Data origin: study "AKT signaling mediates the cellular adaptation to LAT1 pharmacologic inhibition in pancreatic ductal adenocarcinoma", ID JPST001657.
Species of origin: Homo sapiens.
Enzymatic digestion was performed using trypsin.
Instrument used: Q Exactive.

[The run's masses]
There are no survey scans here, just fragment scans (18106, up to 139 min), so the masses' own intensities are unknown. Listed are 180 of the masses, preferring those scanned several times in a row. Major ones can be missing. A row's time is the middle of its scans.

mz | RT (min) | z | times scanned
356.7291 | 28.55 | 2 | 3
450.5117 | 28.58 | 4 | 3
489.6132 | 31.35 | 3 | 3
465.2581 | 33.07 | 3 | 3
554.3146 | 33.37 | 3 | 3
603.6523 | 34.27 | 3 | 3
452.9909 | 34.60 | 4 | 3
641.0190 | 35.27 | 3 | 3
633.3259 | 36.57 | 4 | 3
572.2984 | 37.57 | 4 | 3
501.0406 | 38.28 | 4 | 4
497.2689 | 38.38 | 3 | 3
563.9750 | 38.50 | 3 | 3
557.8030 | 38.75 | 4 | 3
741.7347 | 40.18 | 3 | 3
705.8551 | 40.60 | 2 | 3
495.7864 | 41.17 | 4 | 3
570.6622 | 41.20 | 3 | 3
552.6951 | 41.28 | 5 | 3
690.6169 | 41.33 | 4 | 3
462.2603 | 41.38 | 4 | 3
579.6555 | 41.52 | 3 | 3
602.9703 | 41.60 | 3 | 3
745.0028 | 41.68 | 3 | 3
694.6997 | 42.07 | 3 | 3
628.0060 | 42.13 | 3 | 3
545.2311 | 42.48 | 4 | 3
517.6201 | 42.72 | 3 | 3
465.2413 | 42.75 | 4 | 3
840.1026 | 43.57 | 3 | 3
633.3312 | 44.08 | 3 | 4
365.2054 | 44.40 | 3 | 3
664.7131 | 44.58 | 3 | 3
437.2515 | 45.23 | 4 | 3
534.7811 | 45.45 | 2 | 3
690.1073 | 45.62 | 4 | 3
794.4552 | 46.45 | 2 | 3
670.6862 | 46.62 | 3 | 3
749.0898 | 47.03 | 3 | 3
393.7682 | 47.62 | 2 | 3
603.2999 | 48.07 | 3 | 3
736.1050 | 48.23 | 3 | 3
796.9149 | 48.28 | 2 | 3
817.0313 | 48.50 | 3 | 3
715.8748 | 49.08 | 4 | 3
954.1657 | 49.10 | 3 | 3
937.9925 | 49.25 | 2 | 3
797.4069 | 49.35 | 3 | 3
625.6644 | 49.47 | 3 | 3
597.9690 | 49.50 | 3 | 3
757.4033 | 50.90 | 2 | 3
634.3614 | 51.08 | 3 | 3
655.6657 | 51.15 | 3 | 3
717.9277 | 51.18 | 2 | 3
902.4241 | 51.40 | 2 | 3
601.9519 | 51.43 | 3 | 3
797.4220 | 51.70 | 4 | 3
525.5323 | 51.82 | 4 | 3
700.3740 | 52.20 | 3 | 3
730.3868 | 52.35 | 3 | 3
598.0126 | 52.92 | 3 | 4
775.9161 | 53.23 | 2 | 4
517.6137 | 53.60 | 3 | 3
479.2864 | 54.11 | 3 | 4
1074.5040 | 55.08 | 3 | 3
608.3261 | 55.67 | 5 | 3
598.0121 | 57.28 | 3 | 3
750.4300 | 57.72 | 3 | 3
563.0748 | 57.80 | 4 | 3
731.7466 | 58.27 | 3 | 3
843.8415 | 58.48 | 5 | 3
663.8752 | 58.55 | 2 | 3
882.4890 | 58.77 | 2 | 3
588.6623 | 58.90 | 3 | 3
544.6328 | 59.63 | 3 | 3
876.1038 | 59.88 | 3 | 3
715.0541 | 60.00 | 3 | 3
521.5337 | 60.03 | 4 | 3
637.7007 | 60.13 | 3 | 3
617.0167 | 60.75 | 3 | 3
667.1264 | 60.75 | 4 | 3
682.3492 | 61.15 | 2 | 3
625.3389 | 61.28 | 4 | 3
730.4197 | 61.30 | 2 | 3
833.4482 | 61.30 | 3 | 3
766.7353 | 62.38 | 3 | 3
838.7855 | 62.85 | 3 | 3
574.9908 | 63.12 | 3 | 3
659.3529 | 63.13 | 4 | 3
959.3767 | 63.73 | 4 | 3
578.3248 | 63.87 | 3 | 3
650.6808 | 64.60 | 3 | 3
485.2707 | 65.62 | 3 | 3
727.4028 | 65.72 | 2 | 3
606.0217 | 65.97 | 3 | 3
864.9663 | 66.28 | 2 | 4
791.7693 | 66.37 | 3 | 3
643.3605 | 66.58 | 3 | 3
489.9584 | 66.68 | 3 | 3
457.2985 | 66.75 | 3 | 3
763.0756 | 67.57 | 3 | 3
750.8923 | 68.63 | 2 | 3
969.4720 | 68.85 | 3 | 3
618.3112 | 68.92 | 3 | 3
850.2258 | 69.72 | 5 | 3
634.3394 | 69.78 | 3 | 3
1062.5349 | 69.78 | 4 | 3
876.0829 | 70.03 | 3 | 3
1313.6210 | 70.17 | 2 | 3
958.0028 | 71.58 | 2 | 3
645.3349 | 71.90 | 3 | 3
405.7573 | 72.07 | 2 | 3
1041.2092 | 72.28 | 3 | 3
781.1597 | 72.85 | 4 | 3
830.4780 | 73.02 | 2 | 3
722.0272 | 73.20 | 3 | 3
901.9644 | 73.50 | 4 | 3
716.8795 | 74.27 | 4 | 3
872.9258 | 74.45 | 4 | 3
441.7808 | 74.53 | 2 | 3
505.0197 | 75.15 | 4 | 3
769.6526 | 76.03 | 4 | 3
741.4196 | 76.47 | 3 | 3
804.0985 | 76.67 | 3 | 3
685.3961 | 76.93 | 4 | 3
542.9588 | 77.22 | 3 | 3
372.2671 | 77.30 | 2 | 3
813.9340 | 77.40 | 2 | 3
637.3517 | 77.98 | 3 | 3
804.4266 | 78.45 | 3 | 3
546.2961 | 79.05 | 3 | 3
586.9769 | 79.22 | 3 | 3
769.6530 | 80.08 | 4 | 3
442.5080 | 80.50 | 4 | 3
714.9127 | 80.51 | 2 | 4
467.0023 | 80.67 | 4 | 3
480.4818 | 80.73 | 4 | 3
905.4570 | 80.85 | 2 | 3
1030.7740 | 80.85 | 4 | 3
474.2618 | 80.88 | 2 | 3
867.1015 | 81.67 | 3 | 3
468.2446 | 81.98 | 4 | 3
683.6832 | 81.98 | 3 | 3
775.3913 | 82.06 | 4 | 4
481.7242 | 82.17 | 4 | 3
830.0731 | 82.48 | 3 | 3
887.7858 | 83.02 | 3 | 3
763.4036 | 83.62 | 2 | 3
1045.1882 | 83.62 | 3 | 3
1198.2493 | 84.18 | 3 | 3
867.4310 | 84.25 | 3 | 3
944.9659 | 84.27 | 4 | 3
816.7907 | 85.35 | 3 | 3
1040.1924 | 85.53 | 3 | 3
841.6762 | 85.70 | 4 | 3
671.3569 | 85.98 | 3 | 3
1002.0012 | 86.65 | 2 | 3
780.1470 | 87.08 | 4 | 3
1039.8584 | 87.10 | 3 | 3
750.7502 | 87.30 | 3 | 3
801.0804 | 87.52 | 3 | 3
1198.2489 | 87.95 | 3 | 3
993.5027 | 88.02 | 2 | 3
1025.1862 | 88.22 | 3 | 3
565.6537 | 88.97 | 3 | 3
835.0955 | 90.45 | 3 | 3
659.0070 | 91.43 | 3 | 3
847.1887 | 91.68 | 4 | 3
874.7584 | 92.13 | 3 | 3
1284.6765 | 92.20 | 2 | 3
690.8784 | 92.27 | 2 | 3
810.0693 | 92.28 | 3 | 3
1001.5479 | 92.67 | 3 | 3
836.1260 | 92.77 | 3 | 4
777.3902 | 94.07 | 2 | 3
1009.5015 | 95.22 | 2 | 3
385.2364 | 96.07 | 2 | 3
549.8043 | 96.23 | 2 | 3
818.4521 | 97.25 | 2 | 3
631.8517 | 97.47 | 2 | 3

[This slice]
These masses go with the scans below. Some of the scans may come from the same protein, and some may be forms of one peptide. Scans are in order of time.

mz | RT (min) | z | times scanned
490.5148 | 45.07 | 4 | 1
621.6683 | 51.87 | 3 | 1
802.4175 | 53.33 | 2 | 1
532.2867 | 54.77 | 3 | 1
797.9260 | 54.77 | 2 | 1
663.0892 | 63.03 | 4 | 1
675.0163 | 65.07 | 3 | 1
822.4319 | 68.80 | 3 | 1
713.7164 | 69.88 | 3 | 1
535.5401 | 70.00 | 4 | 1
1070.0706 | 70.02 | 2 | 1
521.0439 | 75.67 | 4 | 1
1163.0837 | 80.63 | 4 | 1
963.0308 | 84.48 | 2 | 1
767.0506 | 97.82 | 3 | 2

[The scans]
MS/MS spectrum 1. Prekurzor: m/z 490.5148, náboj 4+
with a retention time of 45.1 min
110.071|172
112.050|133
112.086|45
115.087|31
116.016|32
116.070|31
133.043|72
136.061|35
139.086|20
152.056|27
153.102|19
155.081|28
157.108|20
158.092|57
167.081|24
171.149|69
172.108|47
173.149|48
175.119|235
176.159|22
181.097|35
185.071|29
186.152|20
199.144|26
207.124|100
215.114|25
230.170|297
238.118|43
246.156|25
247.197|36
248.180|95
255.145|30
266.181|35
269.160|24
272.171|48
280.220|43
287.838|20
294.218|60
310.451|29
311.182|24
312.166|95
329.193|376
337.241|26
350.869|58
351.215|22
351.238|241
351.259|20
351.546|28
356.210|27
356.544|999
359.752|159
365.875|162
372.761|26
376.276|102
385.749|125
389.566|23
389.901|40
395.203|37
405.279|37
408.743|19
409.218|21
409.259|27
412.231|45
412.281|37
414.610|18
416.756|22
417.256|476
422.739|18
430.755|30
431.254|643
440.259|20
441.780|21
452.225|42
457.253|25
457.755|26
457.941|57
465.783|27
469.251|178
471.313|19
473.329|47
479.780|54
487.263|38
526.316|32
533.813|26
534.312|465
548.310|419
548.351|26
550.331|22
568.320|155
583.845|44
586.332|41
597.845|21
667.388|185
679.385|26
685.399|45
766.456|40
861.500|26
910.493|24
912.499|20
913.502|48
Matched peaks: 110.071 (immonium H) | 112.086 (immonium R-NH3) | 133.043 (immonium C(cam)) | 157.108 (y(1)-H2O) | 158.092 (y(1)-NH3) | 175.119 (y(1)) | 215.114 (y(2)-NH3) | 230.170 (intact tag) | 294.218 (b(1)(2+)) | 311.182 (y(3)-H2O) | 312.166 (y(3)-NH3) | 329.193 (y(3)) | 351.238 (b(2)(2+)) | 365.875 (b(5)(3+)) | 412.231 (y(4)-H3PO4) | 422.739 (b(3)-NH3(2+)) | 431.254 (b(3)(2+)) | 469.251 (y(5)-H3PO4) | 479.780 (b(4)(2+)) | 548.310 (b(5)(2+)) | 568.320 (y(6)-H3PO4) | 597.845 (b(6)(2+)) | 667.388 (y(7)-H3PO4) | 766.456 (y(8)-H3PO4) | 861.500 (b(3))
Top hit: (tmt)-K(tmt)NC(cam)PHVVVGT(ph)PGR
Assignment confidence: very strong
Source protein: ATP-dependent RNA helicase DDX39A (DDX39A, O00148)

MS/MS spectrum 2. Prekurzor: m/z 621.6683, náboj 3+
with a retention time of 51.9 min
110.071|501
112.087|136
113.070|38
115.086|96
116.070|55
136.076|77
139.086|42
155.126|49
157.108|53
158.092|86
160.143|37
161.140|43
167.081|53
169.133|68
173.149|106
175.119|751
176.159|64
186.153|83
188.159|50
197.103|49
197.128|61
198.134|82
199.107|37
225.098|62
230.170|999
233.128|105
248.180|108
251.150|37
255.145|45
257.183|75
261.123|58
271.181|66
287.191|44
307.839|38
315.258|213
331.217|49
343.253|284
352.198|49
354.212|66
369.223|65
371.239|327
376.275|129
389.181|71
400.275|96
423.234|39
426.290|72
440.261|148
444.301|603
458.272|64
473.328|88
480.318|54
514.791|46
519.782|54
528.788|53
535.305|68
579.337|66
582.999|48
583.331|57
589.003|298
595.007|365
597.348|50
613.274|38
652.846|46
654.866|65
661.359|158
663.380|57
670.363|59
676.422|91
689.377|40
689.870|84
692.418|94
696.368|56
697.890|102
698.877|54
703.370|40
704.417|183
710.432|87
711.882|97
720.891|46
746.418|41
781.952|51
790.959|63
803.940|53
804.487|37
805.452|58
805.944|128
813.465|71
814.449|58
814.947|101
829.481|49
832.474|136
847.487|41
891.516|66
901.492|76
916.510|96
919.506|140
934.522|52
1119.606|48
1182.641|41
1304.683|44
Matched peaks: 110.071 (immonium H) | 112.087 (immonium R-NH3) | 136.076 (immonium Y) | 157.108 (y(1)-H2O) | 158.092 (y(1)-NH3) | 169.133 (int(PV-CO)) | 175.119 (y(1)) | 197.103 (int(SH-CO)) | 197.128 (int(PV)) | 199.107 (int(TP)) | 225.098 (int(SH)) | 230.170 (intact tag) | 233.128 (int(PY-CO)) | 251.150 (int(HL)) | 261.123 (int(PY)) | 315.258 (a(1)) | 343.253 (b(1)) | 354.212 (y(3)-NH3) | 371.239 (y(3)) | 389.181 (int(PYQ)) | 426.290 (b(2)-H2O) | 440.261 (y(4)-H3PO4) | 444.301 (b(2)) | 519.782 (b(7)-H2O(2+)) | 528.788 (b(7)(2+)) | 589.003 (parent-H3PO4(3+)) | 613.274 (int(PYQSH)) | 654.866 (b(9)-NH3(2+)) | 661.359 (y(11)-H3PO4(2+)) | 663.380 (b(9)(2+)) | 676.422 (a(4)) | 697.890 (b(10)-H3PO4(2+)) | 704.417 (b(4)) | 711.882 (y(12)-H3PO4(2+)) | 746.418 (b(11)-H3PO4(2+)) | 832.474 (b(5)) | 891.516 (a(6)) | 901.492 (b(6)-H2O) | 919.506 (b(6))
Top hit: (tmt)-ITPYQSHLRS(ph)PVR
Assignment confidence: moderate
Alternative assignments: (tmt)-ITPYQS(ph)HLRSPVR - very weak
Source protein: Mitotic deacetylase-associated SANT domain protein (MIDEAS, Q6PJG2)

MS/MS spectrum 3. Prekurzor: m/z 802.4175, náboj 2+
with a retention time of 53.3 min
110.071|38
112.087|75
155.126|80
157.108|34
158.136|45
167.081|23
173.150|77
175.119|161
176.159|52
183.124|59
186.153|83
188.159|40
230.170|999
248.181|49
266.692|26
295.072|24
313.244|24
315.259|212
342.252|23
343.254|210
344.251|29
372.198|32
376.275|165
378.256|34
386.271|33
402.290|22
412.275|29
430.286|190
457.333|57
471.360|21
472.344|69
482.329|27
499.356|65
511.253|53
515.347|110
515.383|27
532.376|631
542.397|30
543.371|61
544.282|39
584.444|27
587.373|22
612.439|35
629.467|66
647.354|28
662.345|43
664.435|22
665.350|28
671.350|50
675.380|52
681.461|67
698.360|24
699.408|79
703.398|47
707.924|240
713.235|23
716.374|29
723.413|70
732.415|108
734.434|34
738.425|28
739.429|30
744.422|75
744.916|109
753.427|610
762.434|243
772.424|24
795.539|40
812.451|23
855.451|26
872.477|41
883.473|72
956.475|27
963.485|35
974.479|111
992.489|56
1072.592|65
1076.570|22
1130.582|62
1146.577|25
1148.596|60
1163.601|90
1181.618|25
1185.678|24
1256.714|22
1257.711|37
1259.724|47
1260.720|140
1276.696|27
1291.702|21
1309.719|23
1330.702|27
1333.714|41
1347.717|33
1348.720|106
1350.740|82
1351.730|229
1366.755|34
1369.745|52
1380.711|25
Matched peaks: 112.087 (immonium R-NH3) | 157.108 (y(1)-H2O) | 175.119 (y(1)) | 230.170 (intact tag) | 315.259 (a(1)) | 343.254 (b(1)) | 402.290 (a(2)) | 412.275 (b(2)-H2O) | 430.286 (b(2)) | 515.347 (y(2)-NH3) | 532.376 (y(2)) | 543.371 (b(3)) | 703.398 (b(4)) | 734.434 (y(4)) | 753.427 (parent-H3PO4(2+)) | 772.424 (b(5)-H3PO4) | 963.485 (y(6)-H3PO4) | 974.479 (b(7)-H3PO4) | 1076.570 (y(7)-H3PO4) | 1163.601 (y(8)-H3PO4)
Top hit: (tmt)-ISIC(cam)S(ph)SDK(tmt)R
Assignment confidence: strong
Source protein: Histone deacetylase 1 (HDAC1, Q13547)

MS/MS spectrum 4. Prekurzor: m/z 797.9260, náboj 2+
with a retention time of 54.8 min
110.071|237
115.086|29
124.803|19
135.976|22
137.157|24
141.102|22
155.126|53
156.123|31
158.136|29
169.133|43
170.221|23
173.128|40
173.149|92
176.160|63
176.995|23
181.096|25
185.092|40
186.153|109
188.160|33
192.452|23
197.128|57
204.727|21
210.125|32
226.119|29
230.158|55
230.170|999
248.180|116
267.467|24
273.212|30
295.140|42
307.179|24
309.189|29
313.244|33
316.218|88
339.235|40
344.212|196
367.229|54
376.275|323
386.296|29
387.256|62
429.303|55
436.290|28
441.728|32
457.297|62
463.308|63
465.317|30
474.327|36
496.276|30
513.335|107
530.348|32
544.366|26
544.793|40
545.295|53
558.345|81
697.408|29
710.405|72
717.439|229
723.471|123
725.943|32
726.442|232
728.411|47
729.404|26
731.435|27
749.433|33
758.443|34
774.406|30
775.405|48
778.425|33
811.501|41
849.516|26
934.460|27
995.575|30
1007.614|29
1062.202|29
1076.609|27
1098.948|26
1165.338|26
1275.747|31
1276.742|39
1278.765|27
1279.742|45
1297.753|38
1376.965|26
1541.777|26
Matched peaks: 110.071 (immonium H) | 230.170 (intact tag) | 316.218 (a(1)) | 344.212 (b(1)) | 376.275 (y(1)) | 429.303 (a(2)) | 457.297 (b(2)) | 513.335 (y(2)) | 530.348 (a(3)) | 558.345 (b(3)) | 723.471 (y(4)) | 774.406 (b(5)-H3PO4)
Top hit: (tmt)-NLTM(ox)S(ph)PLHK(tmt)
Assignment confidence: very strong
Source protein: Histone-lysine N-methyltransferase 2D (KMT2D, O14686)

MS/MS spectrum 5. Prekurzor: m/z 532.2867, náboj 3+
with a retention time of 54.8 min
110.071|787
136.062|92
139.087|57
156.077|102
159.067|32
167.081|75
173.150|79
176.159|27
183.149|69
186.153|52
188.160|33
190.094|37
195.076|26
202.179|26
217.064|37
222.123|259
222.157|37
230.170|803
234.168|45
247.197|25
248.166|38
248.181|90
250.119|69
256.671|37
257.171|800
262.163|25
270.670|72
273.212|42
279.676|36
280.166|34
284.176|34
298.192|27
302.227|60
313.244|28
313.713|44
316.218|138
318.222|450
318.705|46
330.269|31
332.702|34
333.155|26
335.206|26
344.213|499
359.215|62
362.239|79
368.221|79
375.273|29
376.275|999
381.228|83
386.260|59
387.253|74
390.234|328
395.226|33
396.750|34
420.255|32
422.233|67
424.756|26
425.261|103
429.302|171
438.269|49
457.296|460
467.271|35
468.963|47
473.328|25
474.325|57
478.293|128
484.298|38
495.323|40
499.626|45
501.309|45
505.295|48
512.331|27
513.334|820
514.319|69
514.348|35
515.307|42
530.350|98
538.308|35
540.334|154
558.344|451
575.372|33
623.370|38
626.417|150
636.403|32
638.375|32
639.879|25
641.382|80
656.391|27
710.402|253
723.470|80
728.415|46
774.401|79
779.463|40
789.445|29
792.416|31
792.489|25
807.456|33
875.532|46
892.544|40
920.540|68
The same neutral mass as scan 4, in a different charge state and at about the same time. Shared peaks include scan 4's b(1), b(2), b(3), y(1), y(2) and y(4).
Matched peaks: 110.071 (immonium H) | 230.170 (intact tag) | 257.171 (y(2)(2+)) | 313.713 (y(3)(2+)) | 316.218 (a(1)) | 344.213 (b(1)) | 362.239 (y(4)(2+)) | 376.275 (y(1)) | 396.750 (y(5)-H3PO4(2+)) | 429.302 (a(2)) | 457.296 (b(2)) | 495.323 (y(2)-H2O) | 499.626 (parent-H3PO4(3+)) | 513.334 (y(2)) | 530.350 (a(3)) | 540.334 (b(3)-H2O) | 558.344 (b(3)) | 626.417 (y(3)) | 641.382 (b(4)-CH4SO) | 723.470 (y(4)) | 774.401 (b(5)-H3PO4) | 792.489 (y(5)-H3PO4)
Top hit: (tmt)-NLTM(ox)S(ph)PLHK(tmt)
Assignment confidence: very strong
Source protein: Histone-lysine N-methyltransferase 2D (KMT2D, O14686)

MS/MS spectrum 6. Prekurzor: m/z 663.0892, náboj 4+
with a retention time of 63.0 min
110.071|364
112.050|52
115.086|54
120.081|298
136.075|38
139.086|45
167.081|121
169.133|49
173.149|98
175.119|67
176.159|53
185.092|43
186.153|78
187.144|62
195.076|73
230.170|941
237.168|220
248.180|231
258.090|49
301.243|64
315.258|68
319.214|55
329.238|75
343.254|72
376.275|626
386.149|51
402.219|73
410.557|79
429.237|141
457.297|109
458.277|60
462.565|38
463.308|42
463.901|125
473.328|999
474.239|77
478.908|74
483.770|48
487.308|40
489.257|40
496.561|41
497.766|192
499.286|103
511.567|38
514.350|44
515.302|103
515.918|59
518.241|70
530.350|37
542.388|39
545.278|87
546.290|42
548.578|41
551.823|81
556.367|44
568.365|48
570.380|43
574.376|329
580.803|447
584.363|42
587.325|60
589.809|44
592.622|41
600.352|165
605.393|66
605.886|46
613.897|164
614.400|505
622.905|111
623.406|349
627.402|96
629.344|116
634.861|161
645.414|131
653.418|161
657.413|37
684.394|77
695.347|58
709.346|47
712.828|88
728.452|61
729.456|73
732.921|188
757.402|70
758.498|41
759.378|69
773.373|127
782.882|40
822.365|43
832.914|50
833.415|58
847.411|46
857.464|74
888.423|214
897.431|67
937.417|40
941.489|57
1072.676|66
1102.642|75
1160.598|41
Matched peaks: 110.071 (immonium H) | 120.081 (immonium F) | 230.170 (intact tag) | 237.168 (y(2)(2+)) | 258.090 (int(PC(cam))) | 301.243 (a(1)) | 329.238 (b(1)) | 376.275 (y(1)) | 386.149 (int(PC(cam)Q)) | 429.237 (b(6)(2+)) | 458.277 (b(2)) | 473.328 (y(2)) | 489.257 (b(7)-NH3(2+)) | 497.766 (b(7)(2+)) | 546.290 (b(8)(2+)) | 548.578 (b(12)(3+)) | 556.367 (y(3)-H2O) | 574.376 (y(3)) | 580.803 (b(9)-H3PO4(2+)) | 587.325 (b(3)) | 627.402 (y(4)-H2O) | 645.414 (y(4)) | 709.346 (b(11)-H3PO4(2+)) | 758.498 (y(5)) | 773.373 (b(12)-H3PO4(2+)) | 822.365 (b(12)(2+)) | 857.464 (b(6)) | 888.423 (y(13)-NH3(2+)) | 897.431 (b(14)-H3PO4(2+)) | 937.417 (b(14)-H2O(2+)) | 1160.598 (b(9)-H3PO4)
Top hit: (tmt)-VEEGGRHPS(ph)PC(cam)QFTIATPK(tmt)
Assignment confidence: very strong
Source protein: Histone-lysine N-methyltransferase 2D (KMT2D, O14686)

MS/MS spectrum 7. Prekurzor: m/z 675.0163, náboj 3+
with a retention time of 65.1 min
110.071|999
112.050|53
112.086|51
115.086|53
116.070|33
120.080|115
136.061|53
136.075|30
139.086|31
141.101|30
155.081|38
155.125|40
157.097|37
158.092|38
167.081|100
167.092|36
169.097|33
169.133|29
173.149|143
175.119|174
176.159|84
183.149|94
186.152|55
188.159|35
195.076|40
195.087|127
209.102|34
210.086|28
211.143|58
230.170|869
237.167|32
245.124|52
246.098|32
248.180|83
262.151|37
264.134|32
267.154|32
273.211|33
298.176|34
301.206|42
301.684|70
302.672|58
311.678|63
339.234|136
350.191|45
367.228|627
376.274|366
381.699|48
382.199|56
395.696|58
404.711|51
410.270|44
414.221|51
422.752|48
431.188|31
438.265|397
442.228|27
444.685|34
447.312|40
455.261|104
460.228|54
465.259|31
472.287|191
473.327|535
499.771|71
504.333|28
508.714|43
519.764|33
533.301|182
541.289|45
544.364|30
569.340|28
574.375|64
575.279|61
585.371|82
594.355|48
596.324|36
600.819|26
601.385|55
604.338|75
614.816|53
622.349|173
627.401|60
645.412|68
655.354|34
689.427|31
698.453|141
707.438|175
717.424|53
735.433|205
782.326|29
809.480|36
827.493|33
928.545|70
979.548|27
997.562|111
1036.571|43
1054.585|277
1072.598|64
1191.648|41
Matched peaks: 110.071 (immonium H) | 120.080 (immonium F) | 230.170 (intact tag) | 237.167 (y(2)(2+)) | 267.154 (b(3)-H3PO4(2+)) | 339.234 (a(1)) | 367.228 (b(1)) | 376.274 (y(1)) | 395.696 (b(5)-H3PO4(2+)) | 444.685 (b(5)(2+)) | 473.327 (y(2)) | 508.714 (b(6)(2+)) | 533.301 (b(3)-H3PO4) | 574.375 (y(3)) | 627.401 (y(4)-H2O) | 645.412 (y(4))
Top hit: (tmt)-HPS(ph)PC(cam)QFTIATPK(tmt) as its M+1 isotope
Assignment confidence: strong
Source protein: Histone-lysine N-methyltransferase 2D (KMT2D, O14686)

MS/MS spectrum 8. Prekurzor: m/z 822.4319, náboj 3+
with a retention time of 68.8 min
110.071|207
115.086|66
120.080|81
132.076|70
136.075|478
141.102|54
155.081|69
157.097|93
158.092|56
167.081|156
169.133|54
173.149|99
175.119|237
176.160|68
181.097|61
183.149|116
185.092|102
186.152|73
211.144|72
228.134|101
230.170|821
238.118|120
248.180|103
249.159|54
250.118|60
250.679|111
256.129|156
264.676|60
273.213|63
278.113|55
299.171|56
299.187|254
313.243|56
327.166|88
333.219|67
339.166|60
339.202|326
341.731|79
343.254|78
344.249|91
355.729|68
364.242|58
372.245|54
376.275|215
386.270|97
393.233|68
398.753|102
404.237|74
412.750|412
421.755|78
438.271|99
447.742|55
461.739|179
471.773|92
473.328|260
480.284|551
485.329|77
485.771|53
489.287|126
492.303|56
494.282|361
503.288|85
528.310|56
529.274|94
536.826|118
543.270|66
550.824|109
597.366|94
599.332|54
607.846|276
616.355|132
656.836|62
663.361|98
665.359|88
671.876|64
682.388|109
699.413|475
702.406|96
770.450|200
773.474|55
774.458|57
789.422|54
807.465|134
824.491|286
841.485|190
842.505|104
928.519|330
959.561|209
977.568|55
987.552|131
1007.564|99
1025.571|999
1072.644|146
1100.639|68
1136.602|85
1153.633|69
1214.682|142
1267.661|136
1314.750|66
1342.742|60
Matched peaks: 136.075 (immonium Y) | 157.097 (int(PS-CO)) | 158.092 (y(1)-NH3) | 167.081 (int(PS-H2O)) | 175.119 (y(1)) | 183.149 (int(PL-CO)) | 185.092 (int(PS)) | 211.144 (int(PL)) | 228.134 (int(LN)) | 230.170 (intact tag) | 238.118 (int(PSA-H2O)) | 250.118 (int(NY-CO)) | 256.129 (int(PSA)) | 264.676 (b(3)(2+)) | 278.113 (int(NY)) | 299.187 (b(4)-H3PO4(2+)) | 327.166 (int(PSAA)) | 339.166 (b(4)-H2O(2+)) | 339.202 (int(PLQ)) | 355.729 (b(5)-H3PO4(2+)) | 386.270 (b(1)) | 412.750 (b(6)-H3PO4(2+)) | 438.271 (int(PLQV)) | 461.739 (b(6)(2+)) | 494.282 (b(7)-H3PO4(2+)) | 543.270 (b(7)(2+)) | 550.824 (b(8)-H3PO4(2+)) | 597.366 (b(4)-H3PO4) | 607.846 (b(9)-H3PO4(2+)) | 656.836 (b(9)(2+)) | 671.876 (b(10)-H3PO4(2+)) | 682.388 (y(6)-NH3) | 699.413 (y(6)) | 770.450 (y(7)) | 824.491 (b(6)-H3PO4) | 841.485 (y(8)) | 928.519 (y(9)) | 987.552 (b(7)-H3PO4) | 1007.564 (y(10)-H2O) | 1025.571 (y(10)) | 1100.639 (b(8)-H3PO4) | 1136.602 (y(11)-NH3) | 1153.633 (y(11)) | 1214.682 (b(9)-H3PO4) | 1342.742 (b(10)-H3PO4)
Top hit: (tmt)-RAAS(ph)LNYLNQPSAAPLQVSR
Assignment confidence: very strong
Source protein: Kinesin light chain 4 (KLC4, Q9NSK0)

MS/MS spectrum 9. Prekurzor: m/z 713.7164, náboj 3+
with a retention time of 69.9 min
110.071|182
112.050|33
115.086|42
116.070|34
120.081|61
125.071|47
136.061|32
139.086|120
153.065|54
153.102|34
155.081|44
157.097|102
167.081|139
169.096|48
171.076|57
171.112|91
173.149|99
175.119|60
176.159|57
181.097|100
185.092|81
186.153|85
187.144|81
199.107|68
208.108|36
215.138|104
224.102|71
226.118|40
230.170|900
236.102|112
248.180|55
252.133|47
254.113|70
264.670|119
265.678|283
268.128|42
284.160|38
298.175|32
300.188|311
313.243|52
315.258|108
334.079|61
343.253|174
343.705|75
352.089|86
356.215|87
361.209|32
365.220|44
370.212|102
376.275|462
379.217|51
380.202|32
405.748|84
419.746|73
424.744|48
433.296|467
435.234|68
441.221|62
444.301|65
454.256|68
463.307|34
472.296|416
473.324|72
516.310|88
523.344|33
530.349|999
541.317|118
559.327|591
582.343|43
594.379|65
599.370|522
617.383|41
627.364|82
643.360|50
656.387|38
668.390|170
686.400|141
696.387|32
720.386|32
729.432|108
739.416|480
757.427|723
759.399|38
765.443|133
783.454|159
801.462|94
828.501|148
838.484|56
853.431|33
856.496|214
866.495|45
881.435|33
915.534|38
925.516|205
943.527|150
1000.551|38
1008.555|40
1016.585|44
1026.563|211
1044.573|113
Matched peaks: 155.081 (int(PG)) | 157.097 (int(SP-CO)) | 167.081 (int(SP-H2O)) | 171.112 (int(PT-CO)) | 181.097 (int(PT-H2O)) | 185.092 (int(SP)) | 187.144 (int(TL-CO)) | 199.107 (int(PT)) | 215.138 (int(TL)) | 230.170 (intact tag) | 265.678 (y(3)(2+)) | 298.175 (int(PTV)) | 300.188 (y(4)-H3PO4(2+)) | 315.258 (a(1)) | 334.079 (int(PSS(ph)-H2O)) | 343.253 (b(1)) | 343.705 (y(5)-H3PO4(2+)) | 352.089 (int(PSS(ph))) | 376.275 (y(1)) | 433.296 (y(2)) | 441.221 (y(6)(2+)) | 444.301 (a(2)) | 472.296 (b(2)) | 530.349 (y(3)) | 541.317 (b(3)-H2O) | 559.327 (b(3)) | 599.370 (y(4)-H3PO4) | 686.400 (y(5)-H3PO4) | 729.432 (a(5)) | 739.416 (b(5)-H2O) | 757.427 (b(5)) | 783.454 (y(6)-H3PO4) | 828.501 (a(6)) | 838.484 (b(6)-H2O) | 856.496 (b(6)) | 881.435 (y(6)) | 915.534 (a(7)) | 925.516 (b(7)-H2O) | 943.527 (b(7)) | 1016.585 (a(8)) | 1026.563 (b(8)-H2O) | 1044.573 (b(8))
Top hit: (tmt)-LESPTVSTLTPSS(ph)PGK(tmt)
Assignment confidence: strong
Alternative assignments: (tmt)-LESPTVSTLTPS(ph)SPGK(tmt) - very weak
Source protein: Pyrroline-5-carboxylate reductase 2 (PYCR2, Q96C36)

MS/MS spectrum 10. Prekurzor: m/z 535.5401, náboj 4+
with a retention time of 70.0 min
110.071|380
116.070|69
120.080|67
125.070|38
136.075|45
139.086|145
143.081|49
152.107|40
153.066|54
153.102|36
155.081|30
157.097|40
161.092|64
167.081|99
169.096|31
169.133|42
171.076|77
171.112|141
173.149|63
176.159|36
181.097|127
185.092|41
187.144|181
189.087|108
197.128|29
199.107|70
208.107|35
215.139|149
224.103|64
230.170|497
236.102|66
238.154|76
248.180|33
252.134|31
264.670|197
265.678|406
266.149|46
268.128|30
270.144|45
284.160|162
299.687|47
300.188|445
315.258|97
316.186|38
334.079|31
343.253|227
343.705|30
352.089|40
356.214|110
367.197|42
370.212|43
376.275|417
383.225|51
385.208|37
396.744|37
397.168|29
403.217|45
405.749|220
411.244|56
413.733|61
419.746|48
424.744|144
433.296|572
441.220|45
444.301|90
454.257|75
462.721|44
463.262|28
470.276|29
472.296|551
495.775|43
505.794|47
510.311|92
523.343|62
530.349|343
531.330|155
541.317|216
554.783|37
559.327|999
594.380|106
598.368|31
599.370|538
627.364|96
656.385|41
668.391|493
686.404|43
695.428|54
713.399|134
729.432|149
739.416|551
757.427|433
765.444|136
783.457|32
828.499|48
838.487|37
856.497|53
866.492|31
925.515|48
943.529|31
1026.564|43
Same neutral mass as scan 9, in a different charge state and at about the same time. Recurring here: scan 9's b(5), b(6), b(7), y(1), y(2), y(3), y(3)(2+) and y(6)(2+).
Matched peaks: 155.081 (int(PG)) | 157.097 (int(SP-CO)) | 161.092 (int(ST-CO)) | 167.081 (int(SP-H2O)) | 171.076 (int(ST-H2O)) | 171.112 (int(PT-CO)) | 181.097 (int(PT-H2O)) | 185.092 (int(SP)) | 187.144 (int(TL-CO)) | 189.087 (int(ST)) | 197.128 (int(TL-H2O)) | 199.107 (int(PT)) | 215.139 (int(TL)) | 230.170 (intact tag) | 265.678 (y(3)(2+)) | 300.188 (y(4)-H3PO4(2+)) | 315.258 (a(1)) | 316.186 (int(TLT)) | 334.079 (int(PSS(ph)-H2O)) | 343.253 (b(1)) | 343.705 (y(5)-H3PO4(2+)) | 352.089 (int(PSS(ph))) | 376.275 (y(1)) | 385.208 (int(SPTV)) | 403.217 (int(STLT)) | 433.296 (y(2)) | 441.220 (y(6)(2+)) | 444.301 (a(2)) | 472.296 (b(2)) | 530.349 (y(3)) | 531.330 (a(3)) | 541.317 (b(3)-H2O) | 559.327 (b(3)) | 599.370 (y(4)-H3PO4) | 656.385 (b(4)) | 686.404 (y(5)-H3PO4) | 729.432 (a(5)) | 739.416 (b(5)-H2O) | 757.427 (b(5)) | 783.457 (y(6)-H3PO4) | 828.499 (a(6)) | 838.487 (b(6)-H2O) | 856.497 (b(6)) | 925.515 (b(7)-H2O) | 943.529 (b(7)) | 1026.564 (b(8)-H2O)
Top hit: (tmt)-LESPTVSTLTPSS(ph)PGK(tmt)
Assignment confidence: very strong
Source protein: Pyrroline-5-carboxylate reductase 2 (PYCR2, Q96C36)

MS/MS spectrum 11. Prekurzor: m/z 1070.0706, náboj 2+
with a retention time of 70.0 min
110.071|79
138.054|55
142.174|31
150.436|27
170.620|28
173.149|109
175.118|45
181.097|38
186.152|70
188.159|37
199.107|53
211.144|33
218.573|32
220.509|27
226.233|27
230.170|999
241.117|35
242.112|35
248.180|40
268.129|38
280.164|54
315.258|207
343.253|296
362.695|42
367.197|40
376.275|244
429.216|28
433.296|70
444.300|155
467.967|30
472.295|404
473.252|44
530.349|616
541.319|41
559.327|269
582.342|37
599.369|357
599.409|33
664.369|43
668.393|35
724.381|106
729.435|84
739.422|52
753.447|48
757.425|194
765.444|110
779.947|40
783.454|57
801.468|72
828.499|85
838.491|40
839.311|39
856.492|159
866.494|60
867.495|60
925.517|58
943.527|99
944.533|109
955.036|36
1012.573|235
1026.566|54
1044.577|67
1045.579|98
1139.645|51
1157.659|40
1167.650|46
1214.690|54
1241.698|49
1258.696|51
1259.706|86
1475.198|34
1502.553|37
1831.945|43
The same neutral mass as scan 9, at another charge and at about the same time. Shared peaks include scan 9's b(3), b(5), b(6), b(7), b(8), y(1), y(2) and y(3).
Matched peaks: 181.097 (int(PT-H2O)) | 199.107 (int(PT)) | 230.170 (intact tag) | 315.258 (a(1)) | 343.253 (b(1)) | 376.275 (y(1)) | 433.296 (y(2)) | 444.300 (a(2)) | 472.295 (b(2)) | 530.349 (y(3)) | 541.319 (b(3)-H2O) | 559.327 (b(3)) | 599.369 (y(4)-H3PO4) | 729.435 (a(5)) | 739.422 (b(5)-H2O) | 757.425 (b(5)) | 783.454 (y(6)-H3PO4) | 828.499 (a(6)) | 838.491 (b(6)-H2O) | 856.492 (b(6)) | 925.517 (b(7)-H2O) | 943.527 (b(7)) | 944.533 (b(7) 13C) | 1026.566 (b(8)-H2O) | 1044.577 (b(8)) | 1139.645 (b(9)-H2O) | 1157.659 (b(9)) | 1258.696 (b(10))
Top hit: (tmt)-LESPTVSTLTPSS(ph)PGK(tmt)
Assignment confidence: moderate
Alternative assignments: (tmt)-LESPTVSTLT(ph)PSSPGK(tmt) - very weak
Source protein: Pyrroline-5-carboxylate reductase 2 (PYCR2, Q96C36)

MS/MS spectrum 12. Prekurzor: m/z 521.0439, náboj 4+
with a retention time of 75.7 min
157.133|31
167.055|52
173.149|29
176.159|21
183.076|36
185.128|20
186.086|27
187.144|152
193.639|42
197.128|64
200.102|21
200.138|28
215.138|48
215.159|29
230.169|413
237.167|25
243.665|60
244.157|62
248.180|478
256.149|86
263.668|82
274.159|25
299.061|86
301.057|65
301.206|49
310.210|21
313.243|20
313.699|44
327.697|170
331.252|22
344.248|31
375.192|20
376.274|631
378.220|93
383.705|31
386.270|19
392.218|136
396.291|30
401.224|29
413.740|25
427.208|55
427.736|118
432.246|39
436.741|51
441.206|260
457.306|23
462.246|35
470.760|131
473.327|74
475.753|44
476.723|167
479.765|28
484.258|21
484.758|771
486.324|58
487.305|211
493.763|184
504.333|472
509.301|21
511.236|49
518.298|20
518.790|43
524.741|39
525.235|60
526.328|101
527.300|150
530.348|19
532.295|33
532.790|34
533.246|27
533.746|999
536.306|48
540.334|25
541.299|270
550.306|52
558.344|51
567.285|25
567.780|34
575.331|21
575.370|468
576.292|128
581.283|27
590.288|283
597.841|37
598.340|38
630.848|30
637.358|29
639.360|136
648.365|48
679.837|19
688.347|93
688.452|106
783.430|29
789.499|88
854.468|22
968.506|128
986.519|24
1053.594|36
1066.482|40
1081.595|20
Matched peaks: 157.133 (int(LA-CO)) | 185.128 (int(LA)) | 186.086 (int(AN)) | 187.144 (int(LT-CO)) | 193.639 (b(1)(2+)) | 197.128 (int(LT-H2O)) | 200.102 (int(AQ)) | 215.138 (int(LT)) | 230.169 (intact tag) | 244.157 (y(2)-NH3(2+)) | 263.668 (b(3)-H3PO4(2+)) | 327.697 (b(4)-H3PO4(2+)) | 376.274 (y(1)) | 386.270 (b(1)) | 392.218 (b(5)-H3PO4(2+)) | 427.736 (b(6)-H3PO4(2+)) | 441.206 (b(5)(2+)) | 457.306 (b(2)) | 476.723 (b(6)(2+)) | 484.758 (b(7)-H3PO4(2+)) | 486.324 (y(2)-H2O) | 487.305 (y(2)-NH3) | 504.333 (y(2)) | 524.741 (b(7)-H2O(2+)) | 525.235 (b(7)-NH3(2+)) | 526.328 (b(3)-H3PO4) | 533.746 (b(7)(2+)) | 541.299 (b(8)-H3PO4(2+)) | 558.344 (y(3)-NH3) | 575.370 (y(3)) | 581.283 (b(8)-H2O(2+)) | 590.288 (b(8)(2+)) | 597.841 (b(9)-H3PO4(2+)) | 598.340 (b(9)-H3PO4(2+) 13C) | 648.365 (b(10)-H3PO4(2+)) | 688.347 (b(10)-H2O(2+)) | 688.452 (y(4)) | 783.430 (b(5)-H3PO4) | 789.499 (y(5)) | 854.468 (b(6)-H3PO4) | 968.506 (b(7)-H3PO4) | 1066.482 (b(7)) | 1081.595 (b(8)-H3PO4)
Top hit: (tmt)-RAS(ph)QEANLLTLAQK(tmt)
Assignment confidence: very strong
Source protein: Mitotic deacetylase-associated SANT domain protein (MIDEAS, Q6PJG2)

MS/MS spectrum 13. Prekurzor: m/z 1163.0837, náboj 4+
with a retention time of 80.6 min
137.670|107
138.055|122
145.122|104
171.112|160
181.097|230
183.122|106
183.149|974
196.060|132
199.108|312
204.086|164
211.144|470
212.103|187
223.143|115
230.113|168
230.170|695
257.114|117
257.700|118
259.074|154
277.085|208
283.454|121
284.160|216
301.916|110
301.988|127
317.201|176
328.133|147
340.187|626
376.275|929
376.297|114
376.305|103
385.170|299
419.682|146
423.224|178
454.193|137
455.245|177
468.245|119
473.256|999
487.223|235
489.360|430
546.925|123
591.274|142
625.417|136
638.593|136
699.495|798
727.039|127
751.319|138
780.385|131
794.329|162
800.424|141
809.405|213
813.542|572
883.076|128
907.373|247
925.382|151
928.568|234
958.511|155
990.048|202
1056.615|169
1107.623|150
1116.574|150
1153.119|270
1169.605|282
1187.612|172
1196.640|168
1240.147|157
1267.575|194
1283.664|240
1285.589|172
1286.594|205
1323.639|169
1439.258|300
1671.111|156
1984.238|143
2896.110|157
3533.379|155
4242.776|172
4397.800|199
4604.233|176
Matched peaks: 212.103 (int(GPG)) | 230.170 (intact tag) | 317.201 (b(1)) | 340.187 (int(PIE)) | 376.275 (y(1)) | 468.245 (int(QPIE)) | 473.256 (b(3)-H3PO4) | 487.223 (int(PIEM(ox))) | 489.360 (y(2)) | 699.495 (y(4)) | 751.319 (b(5)-H2O) | 813.542 (y(5)) | 925.382 (b(7)-H2O) | 928.568 (y(6)) | 958.511 (b(8)-H3PO4) | 1056.615 (y(7)) | 1153.119 (y(19)(2+)) | 1187.612 (b(10)-H3PO4) | 1196.640 (y(20)(2+)) | 1240.147 (y(21)(2+)) | 1267.575 (b(10)-H2O) | 1283.664 (y(22)(2+)) | 1285.589 (b(10)) | 1286.594 (b(10) 13C) | 1439.258 (y(25)(2+))
Top hit: (tmt)-SSS(ph)PTSSLTQPIEM(ox)PTLSSSPTEERPTVGPGQQDNPLLK(tmt) as its M+1 isotope
Assignment confidence: moderate
Alternative assignments: (tmt)-SS(ph)SPTSSLTQPIEM(ox)PTLSSSPTEERPTVGPGQQDNPLLK(tmt) as its M+1 isotope - very weak
Source protein: Lysine-specific demethylase 3B (KDM3B, Q7LBC6)

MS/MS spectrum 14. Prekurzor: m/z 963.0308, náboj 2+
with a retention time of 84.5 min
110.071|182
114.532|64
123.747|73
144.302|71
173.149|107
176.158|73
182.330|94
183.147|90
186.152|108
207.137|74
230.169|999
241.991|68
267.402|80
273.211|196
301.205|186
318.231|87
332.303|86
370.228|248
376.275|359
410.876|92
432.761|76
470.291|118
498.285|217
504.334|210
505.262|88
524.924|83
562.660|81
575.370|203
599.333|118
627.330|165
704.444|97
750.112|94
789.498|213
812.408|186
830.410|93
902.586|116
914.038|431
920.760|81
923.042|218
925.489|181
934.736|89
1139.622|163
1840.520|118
Compared with scan 12, the neutral mass is about 156.10 Da lighter. Shared peaks include scan 12's y(1), y(2), y(3) and y(5). Shifted by that mass: scan 12's b(2) to 301.205 (b(1) here).
Matched peaks: 230.169 (intact tag) | 273.211 (a(1)) | 301.205 (b(1)) | 370.228 (b(2)-H3PO4) | 376.275 (y(1)) | 498.285 (b(3)-H3PO4) | 504.334 (y(2)) | 575.370 (y(3)) | 627.330 (b(4)-H3PO4) | 789.498 (y(5)) | 812.408 (b(6)-H3PO4) | 902.586 (y(6)) | 914.038 (parent-H3PO4(2+)) | 925.489 (b(7)-H3PO4) | 1139.622 (b(9)-H3PO4)
Top hit: (tmt)-AS(ph)QEANLLTLAQK(tmt)
Assignment confidence: very strong
Source protein: Mitotic deacetylase-associated SANT domain protein (MIDEAS, Q6PJG2)

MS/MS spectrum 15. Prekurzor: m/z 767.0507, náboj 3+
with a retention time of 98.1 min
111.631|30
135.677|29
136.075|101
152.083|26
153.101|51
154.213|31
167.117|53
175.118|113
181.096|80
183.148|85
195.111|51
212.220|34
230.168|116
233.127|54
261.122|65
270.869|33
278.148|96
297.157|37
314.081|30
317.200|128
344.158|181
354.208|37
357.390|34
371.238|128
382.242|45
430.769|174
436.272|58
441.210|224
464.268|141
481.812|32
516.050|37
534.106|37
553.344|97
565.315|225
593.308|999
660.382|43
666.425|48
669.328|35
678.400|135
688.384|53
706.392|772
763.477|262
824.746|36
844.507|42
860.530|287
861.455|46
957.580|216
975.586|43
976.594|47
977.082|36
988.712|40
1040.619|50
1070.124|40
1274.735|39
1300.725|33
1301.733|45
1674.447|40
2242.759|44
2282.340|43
Matched peaks: 136.075 (immonium Y) | 167.117 (int(PP-CO)) | 175.118 (y(1)) | 195.111 (int(PP)) | 230.168 (intact tag) | 233.127 (int(PY-CO)) | 261.122 (int(PY)) | 317.200 (b(1)) | 354.208 (y(3)-NH3) | 371.238 (y(3)) | 382.242 (y(7)-H3PO4(2+)) | 430.769 (y(8)-H3PO4(2+)) | 436.272 (a(2)) | 464.268 (b(2)) | 553.344 (y(5)-H3PO4) | 565.315 (a(3)) | 593.308 (b(3)) | 666.425 (y(6)-H3PO4) | 678.400 (a(4)) | 688.384 (b(4)-H2O) | 706.392 (b(4)) | 763.477 (y(7)-H3PO4) | 860.530 (y(8)-H3PO4) | 861.455 (y(7)) | 957.580 (y(9)-H3PO4)
Top hit: (tmt)-SFELPPYT(ph)PPPILS(ph)PVR
Assignment confidence: strong
Alternative assignments: (tmt)-SFELPPY(ph)TPPPILS(ph)PVR - very weak
Source protein: Mitotic deacetylase-associated SANT domain protein (MIDEAS, Q6PJG2)

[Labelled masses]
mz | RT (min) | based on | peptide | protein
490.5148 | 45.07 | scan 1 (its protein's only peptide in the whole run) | (tmt)-K(tmt)NC(cam)PHVVVGT(ph)PGR | DDX39A (rests on one peptide)
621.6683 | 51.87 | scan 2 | (tmt)-ITPYQSHLRS(ph)PVR (site uncertain) | MIDEAS
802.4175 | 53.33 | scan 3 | (tmt)-ISIC(cam)S(ph)SDK(tmt)R | HDAC1
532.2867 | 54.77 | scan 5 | (tmt)-NLTM(ox)S(ph)PLHK(tmt) | KMT2D
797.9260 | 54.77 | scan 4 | (tmt)-NLTM(ox)S(ph)PLHK(tmt) | KMT2D
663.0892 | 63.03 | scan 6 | (tmt)-VEEGGRHPS(ph)PC(cam)QFTIATPK(tmt) | KMT2D
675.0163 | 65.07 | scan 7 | (tmt)-HPS(ph)PC(cam)QFTIATPK(tmt) as its M+1 isotope | KMT2D
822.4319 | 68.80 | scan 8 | (tmt)-RAAS(ph)LNYLNQPSAAPLQVSR | KLC4
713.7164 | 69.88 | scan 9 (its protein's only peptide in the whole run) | (tmt)-LESPTVSTLTPSS(ph)PGK(tmt) (site uncertain) | PYCR2 (rests on one peptide)
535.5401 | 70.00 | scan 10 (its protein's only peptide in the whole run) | (tmt)-LESPTVSTLTPSS(ph)PGK(tmt) | PYCR2 (rests on one peptide)
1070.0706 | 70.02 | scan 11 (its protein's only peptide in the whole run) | (tmt)-LESPTVSTLTPSS(ph)PGK(tmt) (site uncertain) | PYCR2 (rests on one peptide)
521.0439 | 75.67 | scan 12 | (tmt)-RAS(ph)QEANLLTLAQK(tmt) | MIDEAS
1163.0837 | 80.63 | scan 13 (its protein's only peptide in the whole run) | (tmt)-SSS(ph)PTSSLTQPIEM(ox)PTLSSSPTEERPTVGPGQQDNPLLK(tmt) as its M+1 isotope (site uncertain) | KDM3B (rests on one peptide)
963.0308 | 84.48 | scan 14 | (tmt)-AS(ph)QEANLLTLAQK(tmt) | MIDEAS
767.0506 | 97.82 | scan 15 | (tmt)-SFELPPYT(ph)PPPILS(ph)PVR (site uncertain) | MIDEAS

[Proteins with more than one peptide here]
- Scans 2, 12, 14 and 15: 4 peptides of Mitotic deacetylase-associated SANT domain protein (MIDEAS, Q6PJG2). These scans cover residues 459-472, 627-639 and 648-664 of its 1045 residues.
- Scans 4, 5, 6 and 7: 3 peptides of Histone-lysine N-methyltransferase 2D (KMT2D, O14686). These scans cover residues 1602-1610 and 3122-3140 of its 5537 residues.